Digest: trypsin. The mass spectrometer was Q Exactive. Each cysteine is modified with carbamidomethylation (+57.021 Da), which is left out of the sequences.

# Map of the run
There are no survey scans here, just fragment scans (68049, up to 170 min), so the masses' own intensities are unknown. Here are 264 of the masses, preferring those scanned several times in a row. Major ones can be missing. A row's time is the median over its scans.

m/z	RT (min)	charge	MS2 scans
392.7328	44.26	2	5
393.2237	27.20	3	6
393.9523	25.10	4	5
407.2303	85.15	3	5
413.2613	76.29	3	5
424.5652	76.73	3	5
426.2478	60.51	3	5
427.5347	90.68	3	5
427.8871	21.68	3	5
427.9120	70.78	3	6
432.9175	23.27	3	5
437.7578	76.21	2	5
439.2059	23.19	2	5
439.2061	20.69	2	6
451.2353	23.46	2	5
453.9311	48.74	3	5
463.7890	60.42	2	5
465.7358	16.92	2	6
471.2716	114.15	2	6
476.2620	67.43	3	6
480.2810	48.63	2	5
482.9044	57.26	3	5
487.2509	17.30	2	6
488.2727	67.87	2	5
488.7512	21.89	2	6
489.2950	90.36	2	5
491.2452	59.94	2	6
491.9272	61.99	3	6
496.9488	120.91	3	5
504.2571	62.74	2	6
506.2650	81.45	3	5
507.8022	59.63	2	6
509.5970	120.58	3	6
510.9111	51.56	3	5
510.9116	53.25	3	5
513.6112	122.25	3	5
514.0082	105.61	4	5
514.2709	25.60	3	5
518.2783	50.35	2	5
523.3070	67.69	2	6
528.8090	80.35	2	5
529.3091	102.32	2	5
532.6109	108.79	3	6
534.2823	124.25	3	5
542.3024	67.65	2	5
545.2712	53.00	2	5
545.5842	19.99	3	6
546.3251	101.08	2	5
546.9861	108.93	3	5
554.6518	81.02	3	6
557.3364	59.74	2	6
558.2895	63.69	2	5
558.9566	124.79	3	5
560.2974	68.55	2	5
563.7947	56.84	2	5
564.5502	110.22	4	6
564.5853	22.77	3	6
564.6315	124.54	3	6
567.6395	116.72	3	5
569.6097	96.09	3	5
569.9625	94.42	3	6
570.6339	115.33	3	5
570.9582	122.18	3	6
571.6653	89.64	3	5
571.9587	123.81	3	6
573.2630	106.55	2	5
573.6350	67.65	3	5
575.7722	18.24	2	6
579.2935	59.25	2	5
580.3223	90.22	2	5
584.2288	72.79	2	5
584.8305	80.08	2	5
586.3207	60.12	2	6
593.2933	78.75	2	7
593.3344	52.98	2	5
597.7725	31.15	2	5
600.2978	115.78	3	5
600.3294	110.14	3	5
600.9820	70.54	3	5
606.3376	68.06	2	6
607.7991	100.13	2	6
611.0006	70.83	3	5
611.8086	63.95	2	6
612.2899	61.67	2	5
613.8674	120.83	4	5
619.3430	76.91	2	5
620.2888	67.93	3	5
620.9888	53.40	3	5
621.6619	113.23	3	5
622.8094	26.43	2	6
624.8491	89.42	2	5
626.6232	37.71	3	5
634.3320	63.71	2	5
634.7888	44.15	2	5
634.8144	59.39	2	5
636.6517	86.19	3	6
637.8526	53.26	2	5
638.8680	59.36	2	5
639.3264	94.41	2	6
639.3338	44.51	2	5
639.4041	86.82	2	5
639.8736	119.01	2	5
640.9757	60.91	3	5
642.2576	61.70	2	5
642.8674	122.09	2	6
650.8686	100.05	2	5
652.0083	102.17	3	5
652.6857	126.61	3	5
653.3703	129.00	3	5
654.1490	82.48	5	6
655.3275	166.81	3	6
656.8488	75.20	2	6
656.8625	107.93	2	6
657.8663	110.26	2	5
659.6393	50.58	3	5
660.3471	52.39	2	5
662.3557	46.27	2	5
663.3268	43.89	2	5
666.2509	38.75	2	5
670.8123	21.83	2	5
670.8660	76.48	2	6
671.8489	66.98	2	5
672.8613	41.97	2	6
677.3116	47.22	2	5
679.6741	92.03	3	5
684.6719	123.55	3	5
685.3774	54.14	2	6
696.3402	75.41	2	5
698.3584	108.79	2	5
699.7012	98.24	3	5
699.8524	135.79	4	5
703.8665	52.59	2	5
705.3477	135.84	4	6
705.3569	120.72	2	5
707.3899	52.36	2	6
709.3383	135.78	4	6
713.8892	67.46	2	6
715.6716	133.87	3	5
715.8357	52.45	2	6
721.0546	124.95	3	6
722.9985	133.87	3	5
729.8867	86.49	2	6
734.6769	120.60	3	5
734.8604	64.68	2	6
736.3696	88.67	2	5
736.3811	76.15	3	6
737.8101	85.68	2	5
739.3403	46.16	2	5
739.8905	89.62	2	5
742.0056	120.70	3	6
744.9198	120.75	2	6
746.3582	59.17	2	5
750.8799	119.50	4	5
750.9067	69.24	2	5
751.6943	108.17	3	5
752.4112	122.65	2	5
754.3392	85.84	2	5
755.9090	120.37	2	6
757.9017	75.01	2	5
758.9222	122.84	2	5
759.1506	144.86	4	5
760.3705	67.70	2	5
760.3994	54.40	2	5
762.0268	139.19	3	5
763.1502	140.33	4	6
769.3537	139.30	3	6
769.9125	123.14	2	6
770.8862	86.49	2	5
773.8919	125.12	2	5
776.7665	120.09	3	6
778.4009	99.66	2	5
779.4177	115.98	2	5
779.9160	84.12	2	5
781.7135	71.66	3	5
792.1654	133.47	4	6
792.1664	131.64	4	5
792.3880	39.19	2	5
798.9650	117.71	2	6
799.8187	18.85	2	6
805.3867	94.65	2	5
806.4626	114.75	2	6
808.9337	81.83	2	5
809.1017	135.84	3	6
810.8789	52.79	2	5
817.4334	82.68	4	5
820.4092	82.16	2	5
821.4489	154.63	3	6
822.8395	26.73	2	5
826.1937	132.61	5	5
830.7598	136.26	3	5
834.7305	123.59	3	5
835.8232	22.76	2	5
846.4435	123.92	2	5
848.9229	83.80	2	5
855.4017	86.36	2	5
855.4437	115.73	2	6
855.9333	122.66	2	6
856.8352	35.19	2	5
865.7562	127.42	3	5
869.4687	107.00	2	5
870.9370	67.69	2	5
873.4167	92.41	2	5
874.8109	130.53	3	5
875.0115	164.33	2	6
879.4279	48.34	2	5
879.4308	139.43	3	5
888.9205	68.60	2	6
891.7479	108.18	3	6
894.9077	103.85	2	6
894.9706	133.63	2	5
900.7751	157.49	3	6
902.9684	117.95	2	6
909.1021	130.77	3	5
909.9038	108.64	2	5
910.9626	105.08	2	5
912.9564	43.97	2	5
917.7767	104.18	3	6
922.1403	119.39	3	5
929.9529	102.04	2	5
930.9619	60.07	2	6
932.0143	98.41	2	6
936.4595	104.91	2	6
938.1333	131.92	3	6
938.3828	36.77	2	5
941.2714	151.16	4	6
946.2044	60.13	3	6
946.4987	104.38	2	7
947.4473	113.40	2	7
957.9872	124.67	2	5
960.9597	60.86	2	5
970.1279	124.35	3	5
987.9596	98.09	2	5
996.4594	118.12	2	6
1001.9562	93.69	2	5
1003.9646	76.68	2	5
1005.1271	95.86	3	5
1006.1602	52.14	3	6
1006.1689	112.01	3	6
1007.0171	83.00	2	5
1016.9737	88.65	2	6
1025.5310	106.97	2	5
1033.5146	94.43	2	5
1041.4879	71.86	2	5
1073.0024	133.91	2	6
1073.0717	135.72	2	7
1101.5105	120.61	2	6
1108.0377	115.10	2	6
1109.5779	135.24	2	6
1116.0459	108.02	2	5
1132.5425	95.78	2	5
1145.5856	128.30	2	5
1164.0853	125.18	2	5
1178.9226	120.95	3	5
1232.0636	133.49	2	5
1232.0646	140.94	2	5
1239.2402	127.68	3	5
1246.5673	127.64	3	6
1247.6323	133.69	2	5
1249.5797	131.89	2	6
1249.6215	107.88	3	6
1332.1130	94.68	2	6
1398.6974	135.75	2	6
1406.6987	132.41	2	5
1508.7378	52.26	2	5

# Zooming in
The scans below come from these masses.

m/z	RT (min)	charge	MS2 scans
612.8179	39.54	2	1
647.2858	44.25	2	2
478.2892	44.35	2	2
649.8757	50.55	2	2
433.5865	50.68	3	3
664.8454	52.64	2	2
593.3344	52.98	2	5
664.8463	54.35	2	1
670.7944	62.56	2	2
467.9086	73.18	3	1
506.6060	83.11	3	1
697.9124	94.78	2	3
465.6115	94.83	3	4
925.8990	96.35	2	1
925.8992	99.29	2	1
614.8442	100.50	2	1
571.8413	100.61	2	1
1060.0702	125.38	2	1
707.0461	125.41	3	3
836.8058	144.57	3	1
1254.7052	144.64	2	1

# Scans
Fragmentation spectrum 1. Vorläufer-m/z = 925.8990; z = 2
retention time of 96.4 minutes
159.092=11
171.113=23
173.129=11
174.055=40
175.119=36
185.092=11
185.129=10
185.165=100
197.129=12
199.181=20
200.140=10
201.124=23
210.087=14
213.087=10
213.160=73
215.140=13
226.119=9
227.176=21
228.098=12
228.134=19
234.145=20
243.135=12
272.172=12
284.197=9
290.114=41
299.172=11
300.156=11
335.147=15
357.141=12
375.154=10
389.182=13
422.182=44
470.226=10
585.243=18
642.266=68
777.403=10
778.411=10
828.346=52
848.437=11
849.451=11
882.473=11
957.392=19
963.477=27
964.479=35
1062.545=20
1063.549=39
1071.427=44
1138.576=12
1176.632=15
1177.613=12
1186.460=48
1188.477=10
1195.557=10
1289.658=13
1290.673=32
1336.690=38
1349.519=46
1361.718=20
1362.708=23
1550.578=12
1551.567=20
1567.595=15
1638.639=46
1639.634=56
Candidate peptides:
* LVAW(diox)YDNEWGYSCR	0.90
Assigned peaks: 159.092 is Imm-W, 171.113 is int. VA, 175.119 is y1, 185.165 is a2, 213.160 is b2, 284.197 is b3, 290.114 is int. AW(diox), 335.147 is y2, 389.182 is int. VAW(diox), 422.182 is y3, 585.243 is y4, 642.266 is y5, 828.346 is y6, 957.392 is y7, 1071.427 is y8, 1186.460 is y9, 1349.519 is y10, 1550.578 is y11-NH3, 1567.595 is y11, 1638.639 is y12, 1639.634 is y12 iso1

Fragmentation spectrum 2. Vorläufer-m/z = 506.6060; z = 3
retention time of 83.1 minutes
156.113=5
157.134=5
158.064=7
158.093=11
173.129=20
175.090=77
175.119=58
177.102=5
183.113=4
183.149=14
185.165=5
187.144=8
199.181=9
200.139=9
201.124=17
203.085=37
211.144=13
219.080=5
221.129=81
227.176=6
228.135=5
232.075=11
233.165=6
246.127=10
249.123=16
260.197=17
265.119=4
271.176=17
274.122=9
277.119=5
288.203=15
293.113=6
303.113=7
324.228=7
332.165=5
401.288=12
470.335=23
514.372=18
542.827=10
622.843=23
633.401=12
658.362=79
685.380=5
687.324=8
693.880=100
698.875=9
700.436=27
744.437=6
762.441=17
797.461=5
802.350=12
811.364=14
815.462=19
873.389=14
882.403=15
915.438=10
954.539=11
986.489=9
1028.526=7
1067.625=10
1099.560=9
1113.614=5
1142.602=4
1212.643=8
Candidate peptides:
* MAACLRDGEIILR	0.99
Assigned peaks: 158.093 is y1-NH3, 175.090 is a2, 175.119 is y1, 199.181 is int. II-CO, 203.085 is b2, 227.176 is int. II, 232.075 is int. AC, 246.127 is a3, 271.176 is y2-NH3, 274.122 is b3, 288.203 is y2, 303.113 is int. AAC, 401.288 is y3, 514.372 is y4, 542.827 is y9++, 622.843 is y10++, 658.362 is y11++, 693.880 is y12++, 700.436 is y6, 815.462 is y7, 954.539 is y8-NH3, 1067.625 is y9-NH3

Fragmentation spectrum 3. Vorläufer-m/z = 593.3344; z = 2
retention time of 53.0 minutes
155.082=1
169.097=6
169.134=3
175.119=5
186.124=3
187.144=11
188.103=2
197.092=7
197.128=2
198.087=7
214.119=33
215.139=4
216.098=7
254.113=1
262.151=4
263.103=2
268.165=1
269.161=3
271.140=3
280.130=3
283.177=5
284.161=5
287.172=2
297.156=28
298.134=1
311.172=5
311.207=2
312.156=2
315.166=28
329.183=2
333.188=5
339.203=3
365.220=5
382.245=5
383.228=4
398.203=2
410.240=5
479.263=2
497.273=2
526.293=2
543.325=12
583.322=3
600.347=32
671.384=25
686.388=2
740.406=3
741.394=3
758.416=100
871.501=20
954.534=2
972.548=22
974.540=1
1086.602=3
Candidate peptides:
* VNTISAGPLASR	0.99
Assigned peaks: 155.082 is int. GP, 175.119 is y1, 186.124 is a2, 187.144 is int. TI-CO, 188.103 is int. NT-CO, 197.092 is b2-NH3, 197.128 is int. TI-H2O, 198.087 is int. NT-H2O, 214.119 is b2, 215.139 is int. TI, 216.098 is int. NT, 262.151 is y2, 268.165 is int. GPL, 287.172 is a3, 297.156 is b3-H2O, 311.172 is int. NTI-H2O, 315.166 is b3, 329.183 is int. NTI, 333.188 is y3, 339.203 is int. AGPL, 410.240 is b4-H2O, 497.273 is b5-H2O, 543.325 is y5, 583.322 is y6-NH3, 600.347 is y6, 671.384 is y7, 741.394 is y8-NH3, 758.416 is y8, 871.501 is y9, 954.534 is y10-H2O, 972.548 is y10

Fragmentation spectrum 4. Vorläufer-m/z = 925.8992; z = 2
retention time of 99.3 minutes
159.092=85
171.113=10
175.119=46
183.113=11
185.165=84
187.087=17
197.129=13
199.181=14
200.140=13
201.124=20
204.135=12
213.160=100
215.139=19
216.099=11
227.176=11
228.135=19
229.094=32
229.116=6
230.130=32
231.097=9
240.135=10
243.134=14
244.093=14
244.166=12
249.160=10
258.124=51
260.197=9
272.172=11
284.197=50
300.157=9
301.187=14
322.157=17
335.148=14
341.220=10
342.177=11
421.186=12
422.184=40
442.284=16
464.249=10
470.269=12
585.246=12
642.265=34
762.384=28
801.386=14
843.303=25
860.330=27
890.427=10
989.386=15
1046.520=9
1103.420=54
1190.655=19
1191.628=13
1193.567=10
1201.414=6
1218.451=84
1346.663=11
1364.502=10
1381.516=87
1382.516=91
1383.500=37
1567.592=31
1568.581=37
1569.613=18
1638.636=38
Same precursor as scan 1, but 3 min later. A modification may sit on another residue here, which would move the fragments between the two sites. Recurring here: scan 1's b3, y1, y2, y3, y4, y5, y11 and y12.
Candidate peptides:
* LVAWYDNEW(diox)GYSCR	0.90
Assigned peaks: 159.092 is Imm-W, 171.113 is int. VA, 175.119 is y1, 185.165 is a2, 213.160 is b2, 216.099 is int. NE-CO, 230.130 is int. AW-CO, 244.093 is int. NE, 258.124 is int. AW, 284.197 is b3, 335.148 is y2, 421.186 is int. AWY, 422.184 is y3, 442.284 is a4, 470.269 is b4, 585.246 is y4, 642.265 is y5, 843.303 is y6-NH3, 860.330 is y6, 989.386 is y7, 1103.420 is y8, 1201.414 is y9-NH3, 1218.451 is y9, 1364.502 is y10-NH3, 1381.516 is y10, 1382.516 is y10 iso1, 1567.592 is y11, 1638.636 is y12

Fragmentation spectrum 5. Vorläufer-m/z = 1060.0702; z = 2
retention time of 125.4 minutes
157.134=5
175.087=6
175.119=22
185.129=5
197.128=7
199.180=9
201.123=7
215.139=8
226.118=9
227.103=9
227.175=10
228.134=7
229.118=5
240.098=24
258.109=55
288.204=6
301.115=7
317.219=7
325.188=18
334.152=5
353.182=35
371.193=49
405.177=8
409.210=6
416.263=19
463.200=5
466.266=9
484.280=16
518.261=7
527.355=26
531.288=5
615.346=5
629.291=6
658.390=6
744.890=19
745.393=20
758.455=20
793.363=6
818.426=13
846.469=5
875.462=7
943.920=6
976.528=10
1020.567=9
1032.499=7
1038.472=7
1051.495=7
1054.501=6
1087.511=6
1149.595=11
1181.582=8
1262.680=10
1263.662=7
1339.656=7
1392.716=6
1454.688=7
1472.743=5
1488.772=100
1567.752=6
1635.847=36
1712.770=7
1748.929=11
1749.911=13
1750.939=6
Candidate peptides:
* EQIIFPEIEFDKVDQIR	0.99
Assigned peaks: 175.119 is y1, 199.180 is int. II-CO, 227.103 is int. PE, 227.175 is int. II, 240.098 is b2-H2O, 258.109 is b2, 288.204 is y2, 353.182 is b3-H2O, 371.193 is b3, 416.263 is y3, 466.266 is b4-H2O, 484.280 is b4, 531.288 is y4, 744.890 is y12++, 745.393 is b12++, 758.455 is y6, 818.426 is y13++, 1149.595 is y9, 1262.680 is y10, 1472.743 is b12-NH3, 1488.772 is y12, 1635.847 is y13, 1748.929 is y14

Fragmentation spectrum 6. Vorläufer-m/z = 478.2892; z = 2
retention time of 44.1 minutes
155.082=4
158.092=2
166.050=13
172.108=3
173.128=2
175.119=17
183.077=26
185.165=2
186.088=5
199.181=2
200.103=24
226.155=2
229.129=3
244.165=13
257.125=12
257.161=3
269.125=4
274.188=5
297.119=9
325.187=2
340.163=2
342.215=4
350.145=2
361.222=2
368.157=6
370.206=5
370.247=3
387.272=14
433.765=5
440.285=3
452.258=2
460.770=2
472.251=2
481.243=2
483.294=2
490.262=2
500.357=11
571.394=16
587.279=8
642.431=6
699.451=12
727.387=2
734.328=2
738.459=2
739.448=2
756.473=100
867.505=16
Candidate peptides:
* AQGGAAILVR	0.99
Assigned peaks: 158.092 is y1-NH3, 172.108 is a2, 175.119 is y1, 183.077 is b2-NH3, 186.088 is int. QG, 200.103 is b2, 229.129 is a3, 257.125 is b3, 257.161 is y2-NH3, 274.188 is y2, 297.119 is b4-NH3, 368.157 is b5-NH3, 370.247 is y3-NH3, 387.272 is y3, 500.357 is y4, 571.394 is y5, 642.431 is y6, 699.451 is y7, 739.448 is y8-NH3, 756.473 is y8, 867.505 is y9-NH3

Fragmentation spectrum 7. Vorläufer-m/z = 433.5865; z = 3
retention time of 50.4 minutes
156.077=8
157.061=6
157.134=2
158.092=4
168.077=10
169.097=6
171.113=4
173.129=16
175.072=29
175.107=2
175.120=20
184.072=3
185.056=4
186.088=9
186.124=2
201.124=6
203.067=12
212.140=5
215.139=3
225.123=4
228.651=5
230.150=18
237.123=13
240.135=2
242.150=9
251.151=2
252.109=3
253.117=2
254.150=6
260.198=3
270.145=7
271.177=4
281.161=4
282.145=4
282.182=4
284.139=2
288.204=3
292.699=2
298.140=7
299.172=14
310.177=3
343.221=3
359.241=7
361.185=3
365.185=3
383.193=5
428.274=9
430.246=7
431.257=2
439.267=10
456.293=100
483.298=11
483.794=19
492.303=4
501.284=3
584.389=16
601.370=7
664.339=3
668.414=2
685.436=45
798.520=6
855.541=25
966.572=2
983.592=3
Candidate peptides:
* DSIQGITKPAIR	0.99
Assigned peaks: 158.092 is y1-NH3, 169.097 is int. PA, 171.113 is int. GI, 173.129 is int. SI-CO, 175.072 is a2, 175.120 is y1, 185.056 is b2-H2O, 186.088 is int. QG, 201.124 is int. SI, 203.067 is b2, 212.140 is int. TK-H2O, 215.139 is int. IT, 228.651 is y4++, 230.150 is int. TK, 242.150 is int. IQ, 271.177 is y2-NH3, 282.182 is int. PAI, 288.204 is y2, 292.699 is y5++, 298.140 is b3-H2O, 299.172 is int. IQG, 343.221 is y6++, 359.241 is y3, 428.274 is y8++, 439.267 is y4-NH3, 456.293 is y4, 483.298 is y9-H2O++, 483.794 is y9-NH3++, 492.303 is y9++, 584.389 is y5, 668.414 is y6-NH3, 685.436 is y6, 798.520 is y7, 855.541 is y8, 966.572 is y9-NH3, 983.592 is y9

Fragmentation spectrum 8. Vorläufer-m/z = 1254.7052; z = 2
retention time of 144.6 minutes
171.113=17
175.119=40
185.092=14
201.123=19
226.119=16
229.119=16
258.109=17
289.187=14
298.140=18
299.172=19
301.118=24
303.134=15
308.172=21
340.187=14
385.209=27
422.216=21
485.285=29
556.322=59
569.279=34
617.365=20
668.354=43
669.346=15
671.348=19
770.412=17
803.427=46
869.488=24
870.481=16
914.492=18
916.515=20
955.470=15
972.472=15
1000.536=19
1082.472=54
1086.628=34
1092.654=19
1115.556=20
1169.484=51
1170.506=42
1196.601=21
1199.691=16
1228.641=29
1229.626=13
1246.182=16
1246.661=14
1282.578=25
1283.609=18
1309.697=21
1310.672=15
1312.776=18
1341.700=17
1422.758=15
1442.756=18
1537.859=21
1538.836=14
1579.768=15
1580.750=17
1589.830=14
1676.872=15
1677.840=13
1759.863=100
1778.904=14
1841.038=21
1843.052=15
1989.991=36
Candidate peptides:
* LGHNFVGTEQILLGLIGEGTGIAAK	0.99
Assigned peaks: 171.113 is b2, 201.123 is y2-NH3, 289.187 is y3, 308.172 is b3, 422.216 is b4, 569.279 is b5, 617.365 is y7, 668.354 is b6, 803.427 is y9, 916.515 is y10, 955.470 is b9, 1086.628 is y12, 1196.601 is b11, 1199.691 is y13, 1246.182 is precursor-NH3++, 1309.697 is b12, 1312.776 is y14, 1422.758 is b13, 1841.038 is y19

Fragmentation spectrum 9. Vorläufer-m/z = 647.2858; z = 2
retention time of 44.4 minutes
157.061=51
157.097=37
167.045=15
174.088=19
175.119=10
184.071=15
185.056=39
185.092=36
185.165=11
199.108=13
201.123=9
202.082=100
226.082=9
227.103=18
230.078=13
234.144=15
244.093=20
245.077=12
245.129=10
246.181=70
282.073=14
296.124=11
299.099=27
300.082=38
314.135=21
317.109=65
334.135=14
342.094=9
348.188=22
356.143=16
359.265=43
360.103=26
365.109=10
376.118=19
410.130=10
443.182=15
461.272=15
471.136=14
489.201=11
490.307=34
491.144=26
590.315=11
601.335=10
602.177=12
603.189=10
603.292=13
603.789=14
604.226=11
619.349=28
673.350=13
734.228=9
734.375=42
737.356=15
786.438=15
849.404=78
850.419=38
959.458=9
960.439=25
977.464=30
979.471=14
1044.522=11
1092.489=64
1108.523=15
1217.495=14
Candidate peptides:
* SNDENDEMLVK	0.99
Assigned peaks: 174.088 is a2, 184.071 is b2-H2O, 185.056 is b2-NH3, 202.082 is b2, 226.082 is int. EN-H2O, 230.078 is int. ND, 244.093 is int. EN, 245.077 is int. DE, 246.181 is y2, 299.099 is b3-H2O, 300.082 is b3-NH3, 317.109 is b3, 359.265 is y3, 376.118 is int. DEM, 489.201 is int. DEML, 490.307 is y4, 601.335 is y5-H2O, 619.349 is y5, 734.375 is y6, 959.458 is y8-H2O, 960.439 is y8-NH3, 977.464 is y8, 1092.489 is y9

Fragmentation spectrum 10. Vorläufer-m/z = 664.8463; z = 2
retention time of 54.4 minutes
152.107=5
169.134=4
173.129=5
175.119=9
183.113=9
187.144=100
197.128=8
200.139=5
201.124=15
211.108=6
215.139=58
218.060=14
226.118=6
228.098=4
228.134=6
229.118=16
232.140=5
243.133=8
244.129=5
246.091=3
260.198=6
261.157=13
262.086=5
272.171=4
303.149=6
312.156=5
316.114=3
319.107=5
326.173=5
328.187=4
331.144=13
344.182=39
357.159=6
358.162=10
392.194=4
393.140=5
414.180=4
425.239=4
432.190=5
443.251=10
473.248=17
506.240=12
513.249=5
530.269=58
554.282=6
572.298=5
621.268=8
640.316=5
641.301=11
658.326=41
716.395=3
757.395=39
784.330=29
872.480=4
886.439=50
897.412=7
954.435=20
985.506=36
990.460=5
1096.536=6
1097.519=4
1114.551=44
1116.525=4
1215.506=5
Candidate peptides:
* TIEVEVQGPGSGR	0.50
* TLEVEVQGPGSGR	0.50
Assigned peaks for the leading candidate: 175.119 is y1, 187.144 is a2, 197.128 is b2-H2O, 200.139 is int. VQ-CO, 201.124 is int. EV-CO, 211.108 is int. EV-H2O, 215.139 is b2, 228.134 is int. VQ, 229.118 is int. EV, 232.140 is y2, 243.133 is int. IE, 326.173 is b3-H2O, 328.187 is int. VEV, 344.182 is b3, 358.162 is int. EVE, 425.239 is b4-H2O, 443.251 is b4, 473.248 is y5, 530.269 is y6, 554.282 is b5-H2O, 572.298 is b5, 640.316 is y7-H2O, 641.301 is y7-NH3, 658.326 is y7, 757.395 is y8, 886.439 is y9, 985.506 is y10, 1096.536 is y11-H2O, 1097.519 is y11-NH3, 1114.551 is y11

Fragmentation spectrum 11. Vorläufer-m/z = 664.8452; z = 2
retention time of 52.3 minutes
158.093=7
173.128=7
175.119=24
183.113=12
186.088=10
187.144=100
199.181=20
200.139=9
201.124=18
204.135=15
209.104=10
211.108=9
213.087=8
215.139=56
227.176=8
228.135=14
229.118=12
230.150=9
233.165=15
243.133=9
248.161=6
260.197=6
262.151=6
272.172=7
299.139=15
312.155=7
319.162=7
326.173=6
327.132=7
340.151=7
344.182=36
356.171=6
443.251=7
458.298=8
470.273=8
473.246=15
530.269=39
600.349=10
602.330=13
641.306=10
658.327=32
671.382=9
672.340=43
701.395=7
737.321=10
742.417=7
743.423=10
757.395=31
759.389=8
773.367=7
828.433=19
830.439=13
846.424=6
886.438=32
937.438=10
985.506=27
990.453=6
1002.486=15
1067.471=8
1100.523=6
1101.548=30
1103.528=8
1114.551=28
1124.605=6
Candidate peptides:
* TIEVEVQGPGSGR	0.50
* TLEVEVQGPGSGR	0.50
Assigned peaks for the leading candidate: 158.093 is y1-NH3, 175.119 is y1, 186.088 is int. QG, 187.144 is a2, 200.139 is int. VQ-CO, 201.124 is int. EV-CO, 211.108 is int. EV-H2O, 215.139 is b2, 228.135 is int. VQ, 229.118 is int. EV, 243.133 is int. IE, 326.173 is b3-H2O, 344.182 is b3, 443.251 is b4, 473.246 is y5, 530.269 is y6, 641.306 is y7-NH3, 658.327 is y7, 757.395 is y8, 886.438 is y9, 985.506 is y10, 1114.551 is y11

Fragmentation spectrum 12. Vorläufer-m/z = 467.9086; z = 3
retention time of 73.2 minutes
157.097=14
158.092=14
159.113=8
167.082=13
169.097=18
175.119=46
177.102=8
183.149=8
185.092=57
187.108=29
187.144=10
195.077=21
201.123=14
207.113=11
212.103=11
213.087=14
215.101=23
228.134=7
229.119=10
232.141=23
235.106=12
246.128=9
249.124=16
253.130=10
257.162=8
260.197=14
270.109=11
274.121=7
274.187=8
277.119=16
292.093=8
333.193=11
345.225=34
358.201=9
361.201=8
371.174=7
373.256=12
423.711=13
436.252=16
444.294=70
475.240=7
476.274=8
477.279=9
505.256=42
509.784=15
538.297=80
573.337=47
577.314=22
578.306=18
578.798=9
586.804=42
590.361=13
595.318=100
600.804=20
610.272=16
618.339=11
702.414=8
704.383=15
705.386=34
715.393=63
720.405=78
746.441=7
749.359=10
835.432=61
Candidate peptides:
* DPNGFRPLCIGR	0.99
Assigned peaks: 158.092 is y1-NH3, 175.119 is y1, 185.092 is a2, 195.077 is b2-H2O, 212.103 is int. PN, 213.087 is b2, 232.141 is y2, 246.128 is int. LC-CO, 253.130 is y4++, 274.121 is int. LC, 345.225 is y3, 358.201 is y6++, 361.201 is int. GFR, 371.174 is int. PLC, 436.252 is y7++, 475.240 is int. NGFR, 505.256 is y4, 509.784 is y8++, 538.297 is y9++, 586.804 is y10-NH3++, 595.318 is y10++, 618.339 is y5, 715.393 is y6

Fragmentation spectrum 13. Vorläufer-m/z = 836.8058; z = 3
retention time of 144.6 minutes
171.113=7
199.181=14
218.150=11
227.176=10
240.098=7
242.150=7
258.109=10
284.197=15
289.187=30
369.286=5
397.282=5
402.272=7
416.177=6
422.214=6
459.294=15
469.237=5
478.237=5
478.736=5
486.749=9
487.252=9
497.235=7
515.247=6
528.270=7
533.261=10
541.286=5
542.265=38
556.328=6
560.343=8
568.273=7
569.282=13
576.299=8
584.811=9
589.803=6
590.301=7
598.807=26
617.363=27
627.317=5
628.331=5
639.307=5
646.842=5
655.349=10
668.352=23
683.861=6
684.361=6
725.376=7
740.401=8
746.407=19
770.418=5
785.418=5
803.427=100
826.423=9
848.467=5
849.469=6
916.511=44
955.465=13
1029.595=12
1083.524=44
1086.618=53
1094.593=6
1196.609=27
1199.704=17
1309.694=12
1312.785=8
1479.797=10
Same neutral mass as scan 8, in a different charge state and at about the same time. The peaks in common include that scan's b12, y3, y7, y9, y10, y12, y13 and y14.
Candidate peptides:
* LGHNFVGTEQILLGLIGEGTGIAAK	0.99
Assigned peaks: 171.113 is b2, 199.181 is int. IL-CO, 218.150 is y2, 227.176 is int. IL, 240.098 is int. EQ-H2O, 242.150 is int. QI, 258.109 is int. EQ, 284.197 is int. LLG, 289.187 is y3, 397.282 is int. ILLG, 402.272 is y4, 416.177 is int. GTEQ, 422.214 is b4, 459.294 is y5, 478.237 is b9++, 478.736 is b9++ iso1, 533.261 is b10-H2O++, 541.286 is a5, 542.265 is b10++, 560.343 is y6, 569.282 is b5, 589.803 is b11-H2O++, 590.301 is b11-H2O++ iso1, 598.807 is b11++, 617.363 is y7, 646.842 is b12-NH3++, 655.349 is b12++, 668.352 is b6, 725.376 is b7, 740.401 is b14++, 746.407 is y8, 785.418 is y9-H2O, 803.427 is y9, 826.423 is b8, 916.511 is y10, 955.465 is b9, 1029.595 is y11, 1083.524 is b10, 1086.618 is y12, 1196.609 is b11, 1199.704 is y13, 1309.694 is b12, 1312.785 is y14, 1479.797 is b14

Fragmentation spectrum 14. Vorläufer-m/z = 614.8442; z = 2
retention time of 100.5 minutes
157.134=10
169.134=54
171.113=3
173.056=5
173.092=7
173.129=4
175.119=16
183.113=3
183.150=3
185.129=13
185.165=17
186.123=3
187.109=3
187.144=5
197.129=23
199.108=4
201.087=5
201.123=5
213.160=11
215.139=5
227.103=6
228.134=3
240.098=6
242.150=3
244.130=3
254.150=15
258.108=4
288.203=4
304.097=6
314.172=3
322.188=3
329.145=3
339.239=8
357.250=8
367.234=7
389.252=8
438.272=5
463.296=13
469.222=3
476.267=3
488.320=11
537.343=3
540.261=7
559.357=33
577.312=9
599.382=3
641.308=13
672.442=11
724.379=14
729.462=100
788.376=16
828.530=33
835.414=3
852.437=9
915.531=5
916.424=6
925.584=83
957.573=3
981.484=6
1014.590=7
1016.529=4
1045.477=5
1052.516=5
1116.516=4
Candidate peptides:
* DGMPVGLAVTLR	0.98
Assigned peaks: 157.134 is int. LA-CO, 169.134 is int. PV-CO, 171.113 is int. GL, 173.056 is b2, 173.129 is int. VT-CO, 175.119 is y1, 183.113 is int. VT-H2O, 185.129 is int. LA, 187.144 is int. TL-CO, 197.129 is int. PV, 201.123 is int. VT, 215.139 is int. TL, 242.150 is int. GLA, 254.150 is int. PVG, 288.203 is y2, 304.097 is b3, 367.234 is int. PVGL, 389.252 is y3, 438.272 is int. PVGLA, 463.296 is y9++, 488.320 is y4, 537.343 is int. PVGLAV, 559.357 is y5, 672.442 is y6, 729.462 is y7, 828.530 is y8, 925.584 is y9

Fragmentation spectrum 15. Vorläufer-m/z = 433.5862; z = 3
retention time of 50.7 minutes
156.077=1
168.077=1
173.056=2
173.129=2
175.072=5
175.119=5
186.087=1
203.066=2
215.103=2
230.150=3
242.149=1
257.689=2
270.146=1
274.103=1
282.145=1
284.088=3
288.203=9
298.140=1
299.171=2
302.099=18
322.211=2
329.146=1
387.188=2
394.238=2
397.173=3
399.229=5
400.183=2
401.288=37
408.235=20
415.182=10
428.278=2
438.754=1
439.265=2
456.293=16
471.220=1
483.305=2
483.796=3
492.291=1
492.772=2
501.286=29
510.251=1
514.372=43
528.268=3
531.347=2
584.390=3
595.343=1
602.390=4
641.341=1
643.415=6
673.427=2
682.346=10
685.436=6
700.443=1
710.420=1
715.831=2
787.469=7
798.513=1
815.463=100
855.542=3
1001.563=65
Same precursor as scan 7 and at about the same time. Shared peaks include that scan's y1, y2, y4, y5, y6, y7, y8 and y8++.
Candidate peptides:
* DSIQGITKPAIR	0.90
Assigned peaks: 175.072 is a2, 175.119 is y1, 203.066 is b2, 288.203 is y2, 298.140 is b3-H2O, 428.278 is y8++, 439.265 is y4-NH3, 456.293 is y4, 483.796 is y9-NH3++, 584.390 is y5, 685.436 is y6, 798.513 is y7, 855.542 is y8

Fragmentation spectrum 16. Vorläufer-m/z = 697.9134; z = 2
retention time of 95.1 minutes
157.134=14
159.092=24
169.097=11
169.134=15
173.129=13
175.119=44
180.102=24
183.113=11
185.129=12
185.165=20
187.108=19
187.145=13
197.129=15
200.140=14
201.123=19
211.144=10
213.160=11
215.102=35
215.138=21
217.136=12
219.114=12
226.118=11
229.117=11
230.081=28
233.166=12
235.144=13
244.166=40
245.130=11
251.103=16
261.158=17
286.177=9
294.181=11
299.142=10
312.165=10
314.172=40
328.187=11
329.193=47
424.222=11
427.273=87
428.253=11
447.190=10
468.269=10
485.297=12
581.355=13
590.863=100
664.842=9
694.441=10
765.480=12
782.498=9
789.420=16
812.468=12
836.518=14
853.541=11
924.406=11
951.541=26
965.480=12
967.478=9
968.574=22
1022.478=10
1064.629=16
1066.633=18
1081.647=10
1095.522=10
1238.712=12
Candidate peptides:
* VDVLDAALLRPGR	0.99
Assigned peaks: 157.134 is int. AL-CO, 175.119 is y1, 185.129 is int. AL, 185.165 is int. VL-CO, 187.108 is a2, 201.123 is int. LD-CO, 213.160 is int. VL, 215.102 is b2, 229.117 is int. LD, 286.177 is a3, 312.165 is y3-NH3, 314.172 is b3, 328.187 is int. DVL, 329.193 is y3, 427.273 is y8++, 468.269 is y4-NH3, 485.297 is y4, 581.355 is y5-NH3, 590.863 is y11++, 694.441 is y6-NH3, 765.480 is y7-NH3, 782.498 is y7, 836.518 is y8-NH3, 853.541 is y8, 951.541 is y9-NH3, 968.574 is y9, 1064.629 is y10-NH3, 1066.633 is b10, 1081.647 is y10

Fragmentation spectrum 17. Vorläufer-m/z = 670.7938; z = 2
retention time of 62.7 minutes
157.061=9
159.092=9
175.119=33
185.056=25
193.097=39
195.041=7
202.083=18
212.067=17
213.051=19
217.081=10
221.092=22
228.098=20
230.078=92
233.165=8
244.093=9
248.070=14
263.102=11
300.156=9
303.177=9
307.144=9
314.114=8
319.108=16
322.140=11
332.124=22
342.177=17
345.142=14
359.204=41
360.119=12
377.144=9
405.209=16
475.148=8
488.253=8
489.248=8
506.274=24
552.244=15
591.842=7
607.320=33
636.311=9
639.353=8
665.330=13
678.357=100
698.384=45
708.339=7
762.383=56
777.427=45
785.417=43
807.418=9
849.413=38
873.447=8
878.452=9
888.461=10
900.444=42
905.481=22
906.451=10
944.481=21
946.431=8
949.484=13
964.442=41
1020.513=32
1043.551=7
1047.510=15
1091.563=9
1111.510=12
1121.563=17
Candidate peptides:
* DNFDSPLM(ox)TER	0.99
Assigned peaks: 175.119 is y1, 202.083 is a2, 212.067 is b2-H2O, 213.051 is b2-NH3, 230.078 is b2, 360.119 is b3-NH3, 377.144 is b3, 405.209 is y3, 475.148 is b4-NH3, 552.244 is y4, 665.330 is y5, 698.384 is y6-CH4SO, 762.383 is y6, 785.417 is y7-CH4SO, 849.413 is y7, 900.444 is y8-CH4SO, 946.431 is y8-H2O, 964.442 is y8, 1047.510 is y9-CH4SO, 1111.510 is y9

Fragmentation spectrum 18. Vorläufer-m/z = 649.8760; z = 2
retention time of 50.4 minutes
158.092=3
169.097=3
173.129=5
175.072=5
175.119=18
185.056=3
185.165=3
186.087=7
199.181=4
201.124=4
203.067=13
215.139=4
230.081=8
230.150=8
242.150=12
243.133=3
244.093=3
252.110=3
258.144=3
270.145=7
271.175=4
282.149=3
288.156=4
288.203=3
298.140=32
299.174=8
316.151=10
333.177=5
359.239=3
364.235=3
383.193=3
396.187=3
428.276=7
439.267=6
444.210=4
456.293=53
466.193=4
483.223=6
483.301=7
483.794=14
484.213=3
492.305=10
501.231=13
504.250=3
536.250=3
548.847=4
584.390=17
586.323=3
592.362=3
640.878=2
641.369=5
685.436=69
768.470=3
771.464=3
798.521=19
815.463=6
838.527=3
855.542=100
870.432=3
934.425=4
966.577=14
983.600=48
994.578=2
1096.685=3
The same neutral mass as scan 7, in a different charge state and at about the same time. Recurring here: scan 7's y4, y5, y6, y7, y8, y8++, y9 and y9++.
Candidate peptides:
* DSIQGITKPAIR	0.99
Assigned peaks: 158.092 is y1-NH3, 169.097 is int. PA, 173.129 is int. SI-CO, 175.072 is a2, 175.119 is y1, 185.056 is b2-H2O, 186.087 is int. QG, 201.124 is int. SI, 203.067 is b2, 215.139 is int. IT, 230.150 is int. TK, 242.150 is int. IQ, 271.175 is y2-NH3, 288.156 is a3, 288.203 is y2, 298.140 is b3-H2O, 299.174 is int. IQG, 316.151 is b3, 359.239 is y3, 428.276 is y8++, 439.267 is y4-NH3, 444.210 is b4, 456.293 is y4, 483.223 is b5-H2O, 483.301 is y9-H2O++, 483.794 is y9-NH3++, 492.305 is y9++, 501.231 is b5, 548.847 is y10++, 584.390 is y5, 592.362 is y11++, 641.369 is precursor-NH3++, 685.436 is y6, 798.521 is y7, 855.542 is y8, 966.577 is y9-NH3, 983.600 is y9, 1096.685 is y10

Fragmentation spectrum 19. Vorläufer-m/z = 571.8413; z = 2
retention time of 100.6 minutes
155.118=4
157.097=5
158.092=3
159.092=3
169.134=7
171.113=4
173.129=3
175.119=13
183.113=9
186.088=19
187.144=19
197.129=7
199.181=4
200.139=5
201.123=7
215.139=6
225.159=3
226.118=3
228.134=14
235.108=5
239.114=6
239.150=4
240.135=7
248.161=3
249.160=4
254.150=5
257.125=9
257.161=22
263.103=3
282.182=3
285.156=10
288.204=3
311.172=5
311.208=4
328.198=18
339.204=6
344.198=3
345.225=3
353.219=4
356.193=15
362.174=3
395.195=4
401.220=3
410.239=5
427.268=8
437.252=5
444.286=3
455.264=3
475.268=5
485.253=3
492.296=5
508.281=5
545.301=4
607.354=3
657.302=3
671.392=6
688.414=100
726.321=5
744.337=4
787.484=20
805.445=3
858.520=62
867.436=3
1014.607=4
Candidate peptides:
* GAGVAVPVFGLR	0.99
Assigned peaks: 157.097 is int. GV, 158.092 is a3, 169.134 is int. VP-CO, 171.113 is int. VA, 175.119 is y1, 186.088 is b3, 197.129 is int. VP, 228.134 is int. AGV, 257.161 is a4, 285.156 is b4, 288.204 is y2, 328.198 is y3-NH3, 344.198 is int. PVF, 345.225 is y3, 356.193 is b5, 401.220 is int. PVFG, 427.268 is a6, 437.252 is b6-H2O, 455.264 is b6, 475.268 is y4-NH3, 492.296 is y4, 671.392 is y6-NH3, 688.414 is y6, 787.484 is y7, 858.520 is y8, 1014.607 is y10

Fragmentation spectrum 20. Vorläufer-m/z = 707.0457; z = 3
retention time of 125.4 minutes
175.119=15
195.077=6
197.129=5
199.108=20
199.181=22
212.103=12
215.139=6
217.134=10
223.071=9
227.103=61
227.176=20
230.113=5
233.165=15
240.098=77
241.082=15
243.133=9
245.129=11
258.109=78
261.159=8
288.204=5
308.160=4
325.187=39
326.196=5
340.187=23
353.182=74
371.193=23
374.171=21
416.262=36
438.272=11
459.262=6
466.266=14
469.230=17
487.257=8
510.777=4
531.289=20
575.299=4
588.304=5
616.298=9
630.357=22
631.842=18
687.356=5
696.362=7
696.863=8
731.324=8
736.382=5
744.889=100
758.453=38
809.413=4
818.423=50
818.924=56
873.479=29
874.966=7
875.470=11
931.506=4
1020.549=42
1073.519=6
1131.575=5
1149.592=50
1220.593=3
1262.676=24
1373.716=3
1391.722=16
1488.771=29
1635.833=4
The same neutral mass as scan 5, in a different charge state and at about the same time. The peaks in common include scan 5's y4, y6, y9, y10, y12, y12++, y13 and y13++.
Candidate peptides:
* EQIIFPEIEFDKVDQIR	0.99
Assigned peaks: 175.119 is y1, 199.108 is int. PE-CO, 199.181 is int. II-CO, 215.139 is int. EI-CO, 217.134 is int. FP-CO, 227.103 is int. PE, 227.176 is int. II, 230.113 is a2, 233.165 is int. IF-CO, 240.098 is b2-H2O, 241.082 is b2-NH3, 243.133 is int. EI, 245.129 is int. FP, 258.109 is b2, 261.159 is int. IF, 288.204 is y2, 340.187 is int. PEI, 353.182 is b3-H2O, 371.193 is b3, 374.171 is int. FPE, 416.262 is y3, 466.266 is b4-H2O, 469.230 is int. PEIE, 487.257 is int. IFPE, 510.777 is y8++, 531.289 is y4, 575.299 is y9++, 616.298 is int. PEIEF, 630.357 is y5, 631.842 is y10++, 687.356 is y11-H2O++, 696.362 is y11++, 696.863 is y11++ iso1, 731.324 is int. PEIEFD, 736.382 is b12-H2O++, 744.889 is y12++, 758.453 is y6, 809.413 is y13-H2O++, 818.423 is y13++, 818.924 is y13++ iso1, 873.479 is y7, 874.966 is y14++, 875.470 is y14++ iso1, 931.506 is y15++, 1020.549 is y8, 1131.575 is y9-H2O, 1149.592 is y9, 1262.676 is y10, 1373.716 is y11-H2O, 1391.722 is y11, 1488.771 is y12, 1635.833 is y13

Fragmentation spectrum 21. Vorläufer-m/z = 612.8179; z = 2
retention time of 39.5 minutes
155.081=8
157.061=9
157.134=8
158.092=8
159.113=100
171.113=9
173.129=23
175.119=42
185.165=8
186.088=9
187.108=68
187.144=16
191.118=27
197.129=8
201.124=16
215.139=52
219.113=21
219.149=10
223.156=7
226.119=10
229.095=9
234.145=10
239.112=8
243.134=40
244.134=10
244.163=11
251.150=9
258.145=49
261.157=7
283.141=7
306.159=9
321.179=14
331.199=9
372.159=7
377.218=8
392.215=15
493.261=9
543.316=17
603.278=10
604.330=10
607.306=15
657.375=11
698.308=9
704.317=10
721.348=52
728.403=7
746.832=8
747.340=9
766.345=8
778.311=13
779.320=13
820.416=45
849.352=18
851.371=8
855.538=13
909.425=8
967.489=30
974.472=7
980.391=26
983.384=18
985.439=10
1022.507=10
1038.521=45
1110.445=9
Candidate peptides:
* SVAFVNNTASSK	0.99
Assigned peaks: 159.113 is a2, 171.113 is int. VA, 187.108 is b2, 191.118 is int. AF-CO, 219.113 is int. AF, 229.095 is int. NN, 234.145 is y2, 258.145 is b3, 321.179 is y3, 392.215 is y4, 493.261 is y5, 607.306 is y6, 704.317 is y7-NH3, 721.348 is y7, 820.416 is y8, 967.489 is y9, 1038.521 is y10

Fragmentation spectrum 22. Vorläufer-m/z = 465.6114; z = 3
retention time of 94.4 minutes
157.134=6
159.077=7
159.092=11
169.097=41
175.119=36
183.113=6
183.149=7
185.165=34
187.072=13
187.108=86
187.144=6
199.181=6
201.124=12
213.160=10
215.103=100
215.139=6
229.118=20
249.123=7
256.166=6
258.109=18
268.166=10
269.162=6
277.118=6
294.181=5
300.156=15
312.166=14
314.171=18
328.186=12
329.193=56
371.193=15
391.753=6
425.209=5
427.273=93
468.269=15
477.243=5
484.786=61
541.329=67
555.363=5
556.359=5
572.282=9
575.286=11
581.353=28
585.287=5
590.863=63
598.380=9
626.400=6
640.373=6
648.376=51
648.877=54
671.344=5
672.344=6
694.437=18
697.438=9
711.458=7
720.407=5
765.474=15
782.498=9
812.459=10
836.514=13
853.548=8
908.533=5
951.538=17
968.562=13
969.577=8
Same neutral mass as scan 16, at another charge. Recurring here: that scan's b2, b3, y1, y3, y7, y8++, y9 and y11++.
Candidate peptides:
* VDVLDAALLRPGR	0.99
Assigned peaks: 159.077 is int. DA-CO, 175.119 is y1, 185.165 is int. VL-CO, 187.072 is int. DA, 187.108 is a2, 201.124 is int. LD-CO, 213.160 is int. VL, 215.103 is b2, 229.118 is int. LD, 256.166 is int. AAL, 258.109 is int. DAA, 300.156 is int. LDA, 312.166 is y3-NH3, 314.171 is b3, 328.186 is int. DVL, 329.193 is y3, 371.193 is int. LDAA, 391.753 is y7++, 427.273 is y8++, 468.269 is y4-NH3, 484.786 is y9++, 541.329 is y10++, 581.353 is y5-NH3, 590.863 is y11++, 598.380 is y5, 648.376 is y12++, 648.877 is y12++ iso1, 694.437 is y6-NH3, 711.458 is y6, 765.474 is y7-NH3, 782.498 is y7, 836.514 is y8-NH3, 951.538 is y9-NH3, 968.562 is y9

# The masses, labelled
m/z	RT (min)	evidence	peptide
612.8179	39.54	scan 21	SVAFVNNTASSK
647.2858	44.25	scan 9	SNDENDEMLVK
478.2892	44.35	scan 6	AQGGAAILVR
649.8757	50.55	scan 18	DSIQGITKPAIR
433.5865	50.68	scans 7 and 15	DSIQGITKPAIR
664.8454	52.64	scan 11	TIEVEVQGPGSGR (I or L uncertain)
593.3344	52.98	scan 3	VNTISAGPLASR
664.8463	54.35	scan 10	TIEVEVQGPGSGR (I or L uncertain)
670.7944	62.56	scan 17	DNFDSPLM(ox)TER
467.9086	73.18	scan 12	DPNGFRPLCIGR
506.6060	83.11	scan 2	MAACLRDGEIILR
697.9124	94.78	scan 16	VDVLDAALLRPGR
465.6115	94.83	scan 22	VDVLDAALLRPGR
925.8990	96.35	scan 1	LVAW(diox)YDNEWGYSCR
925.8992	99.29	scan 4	LVAWYDNEW(diox)GYSCR
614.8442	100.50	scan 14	DGMPVGLAVTLR
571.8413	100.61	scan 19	GAGVAVPVFGLR
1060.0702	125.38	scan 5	EQIIFPEIEFDKVDQIR
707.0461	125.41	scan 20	EQIIFPEIEFDKVDQIR
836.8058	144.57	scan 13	LGHNFVGTEQILLGLIGEGTGIAAK
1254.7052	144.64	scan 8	LGHNFVGTEQILLGLIGEGTGIAAK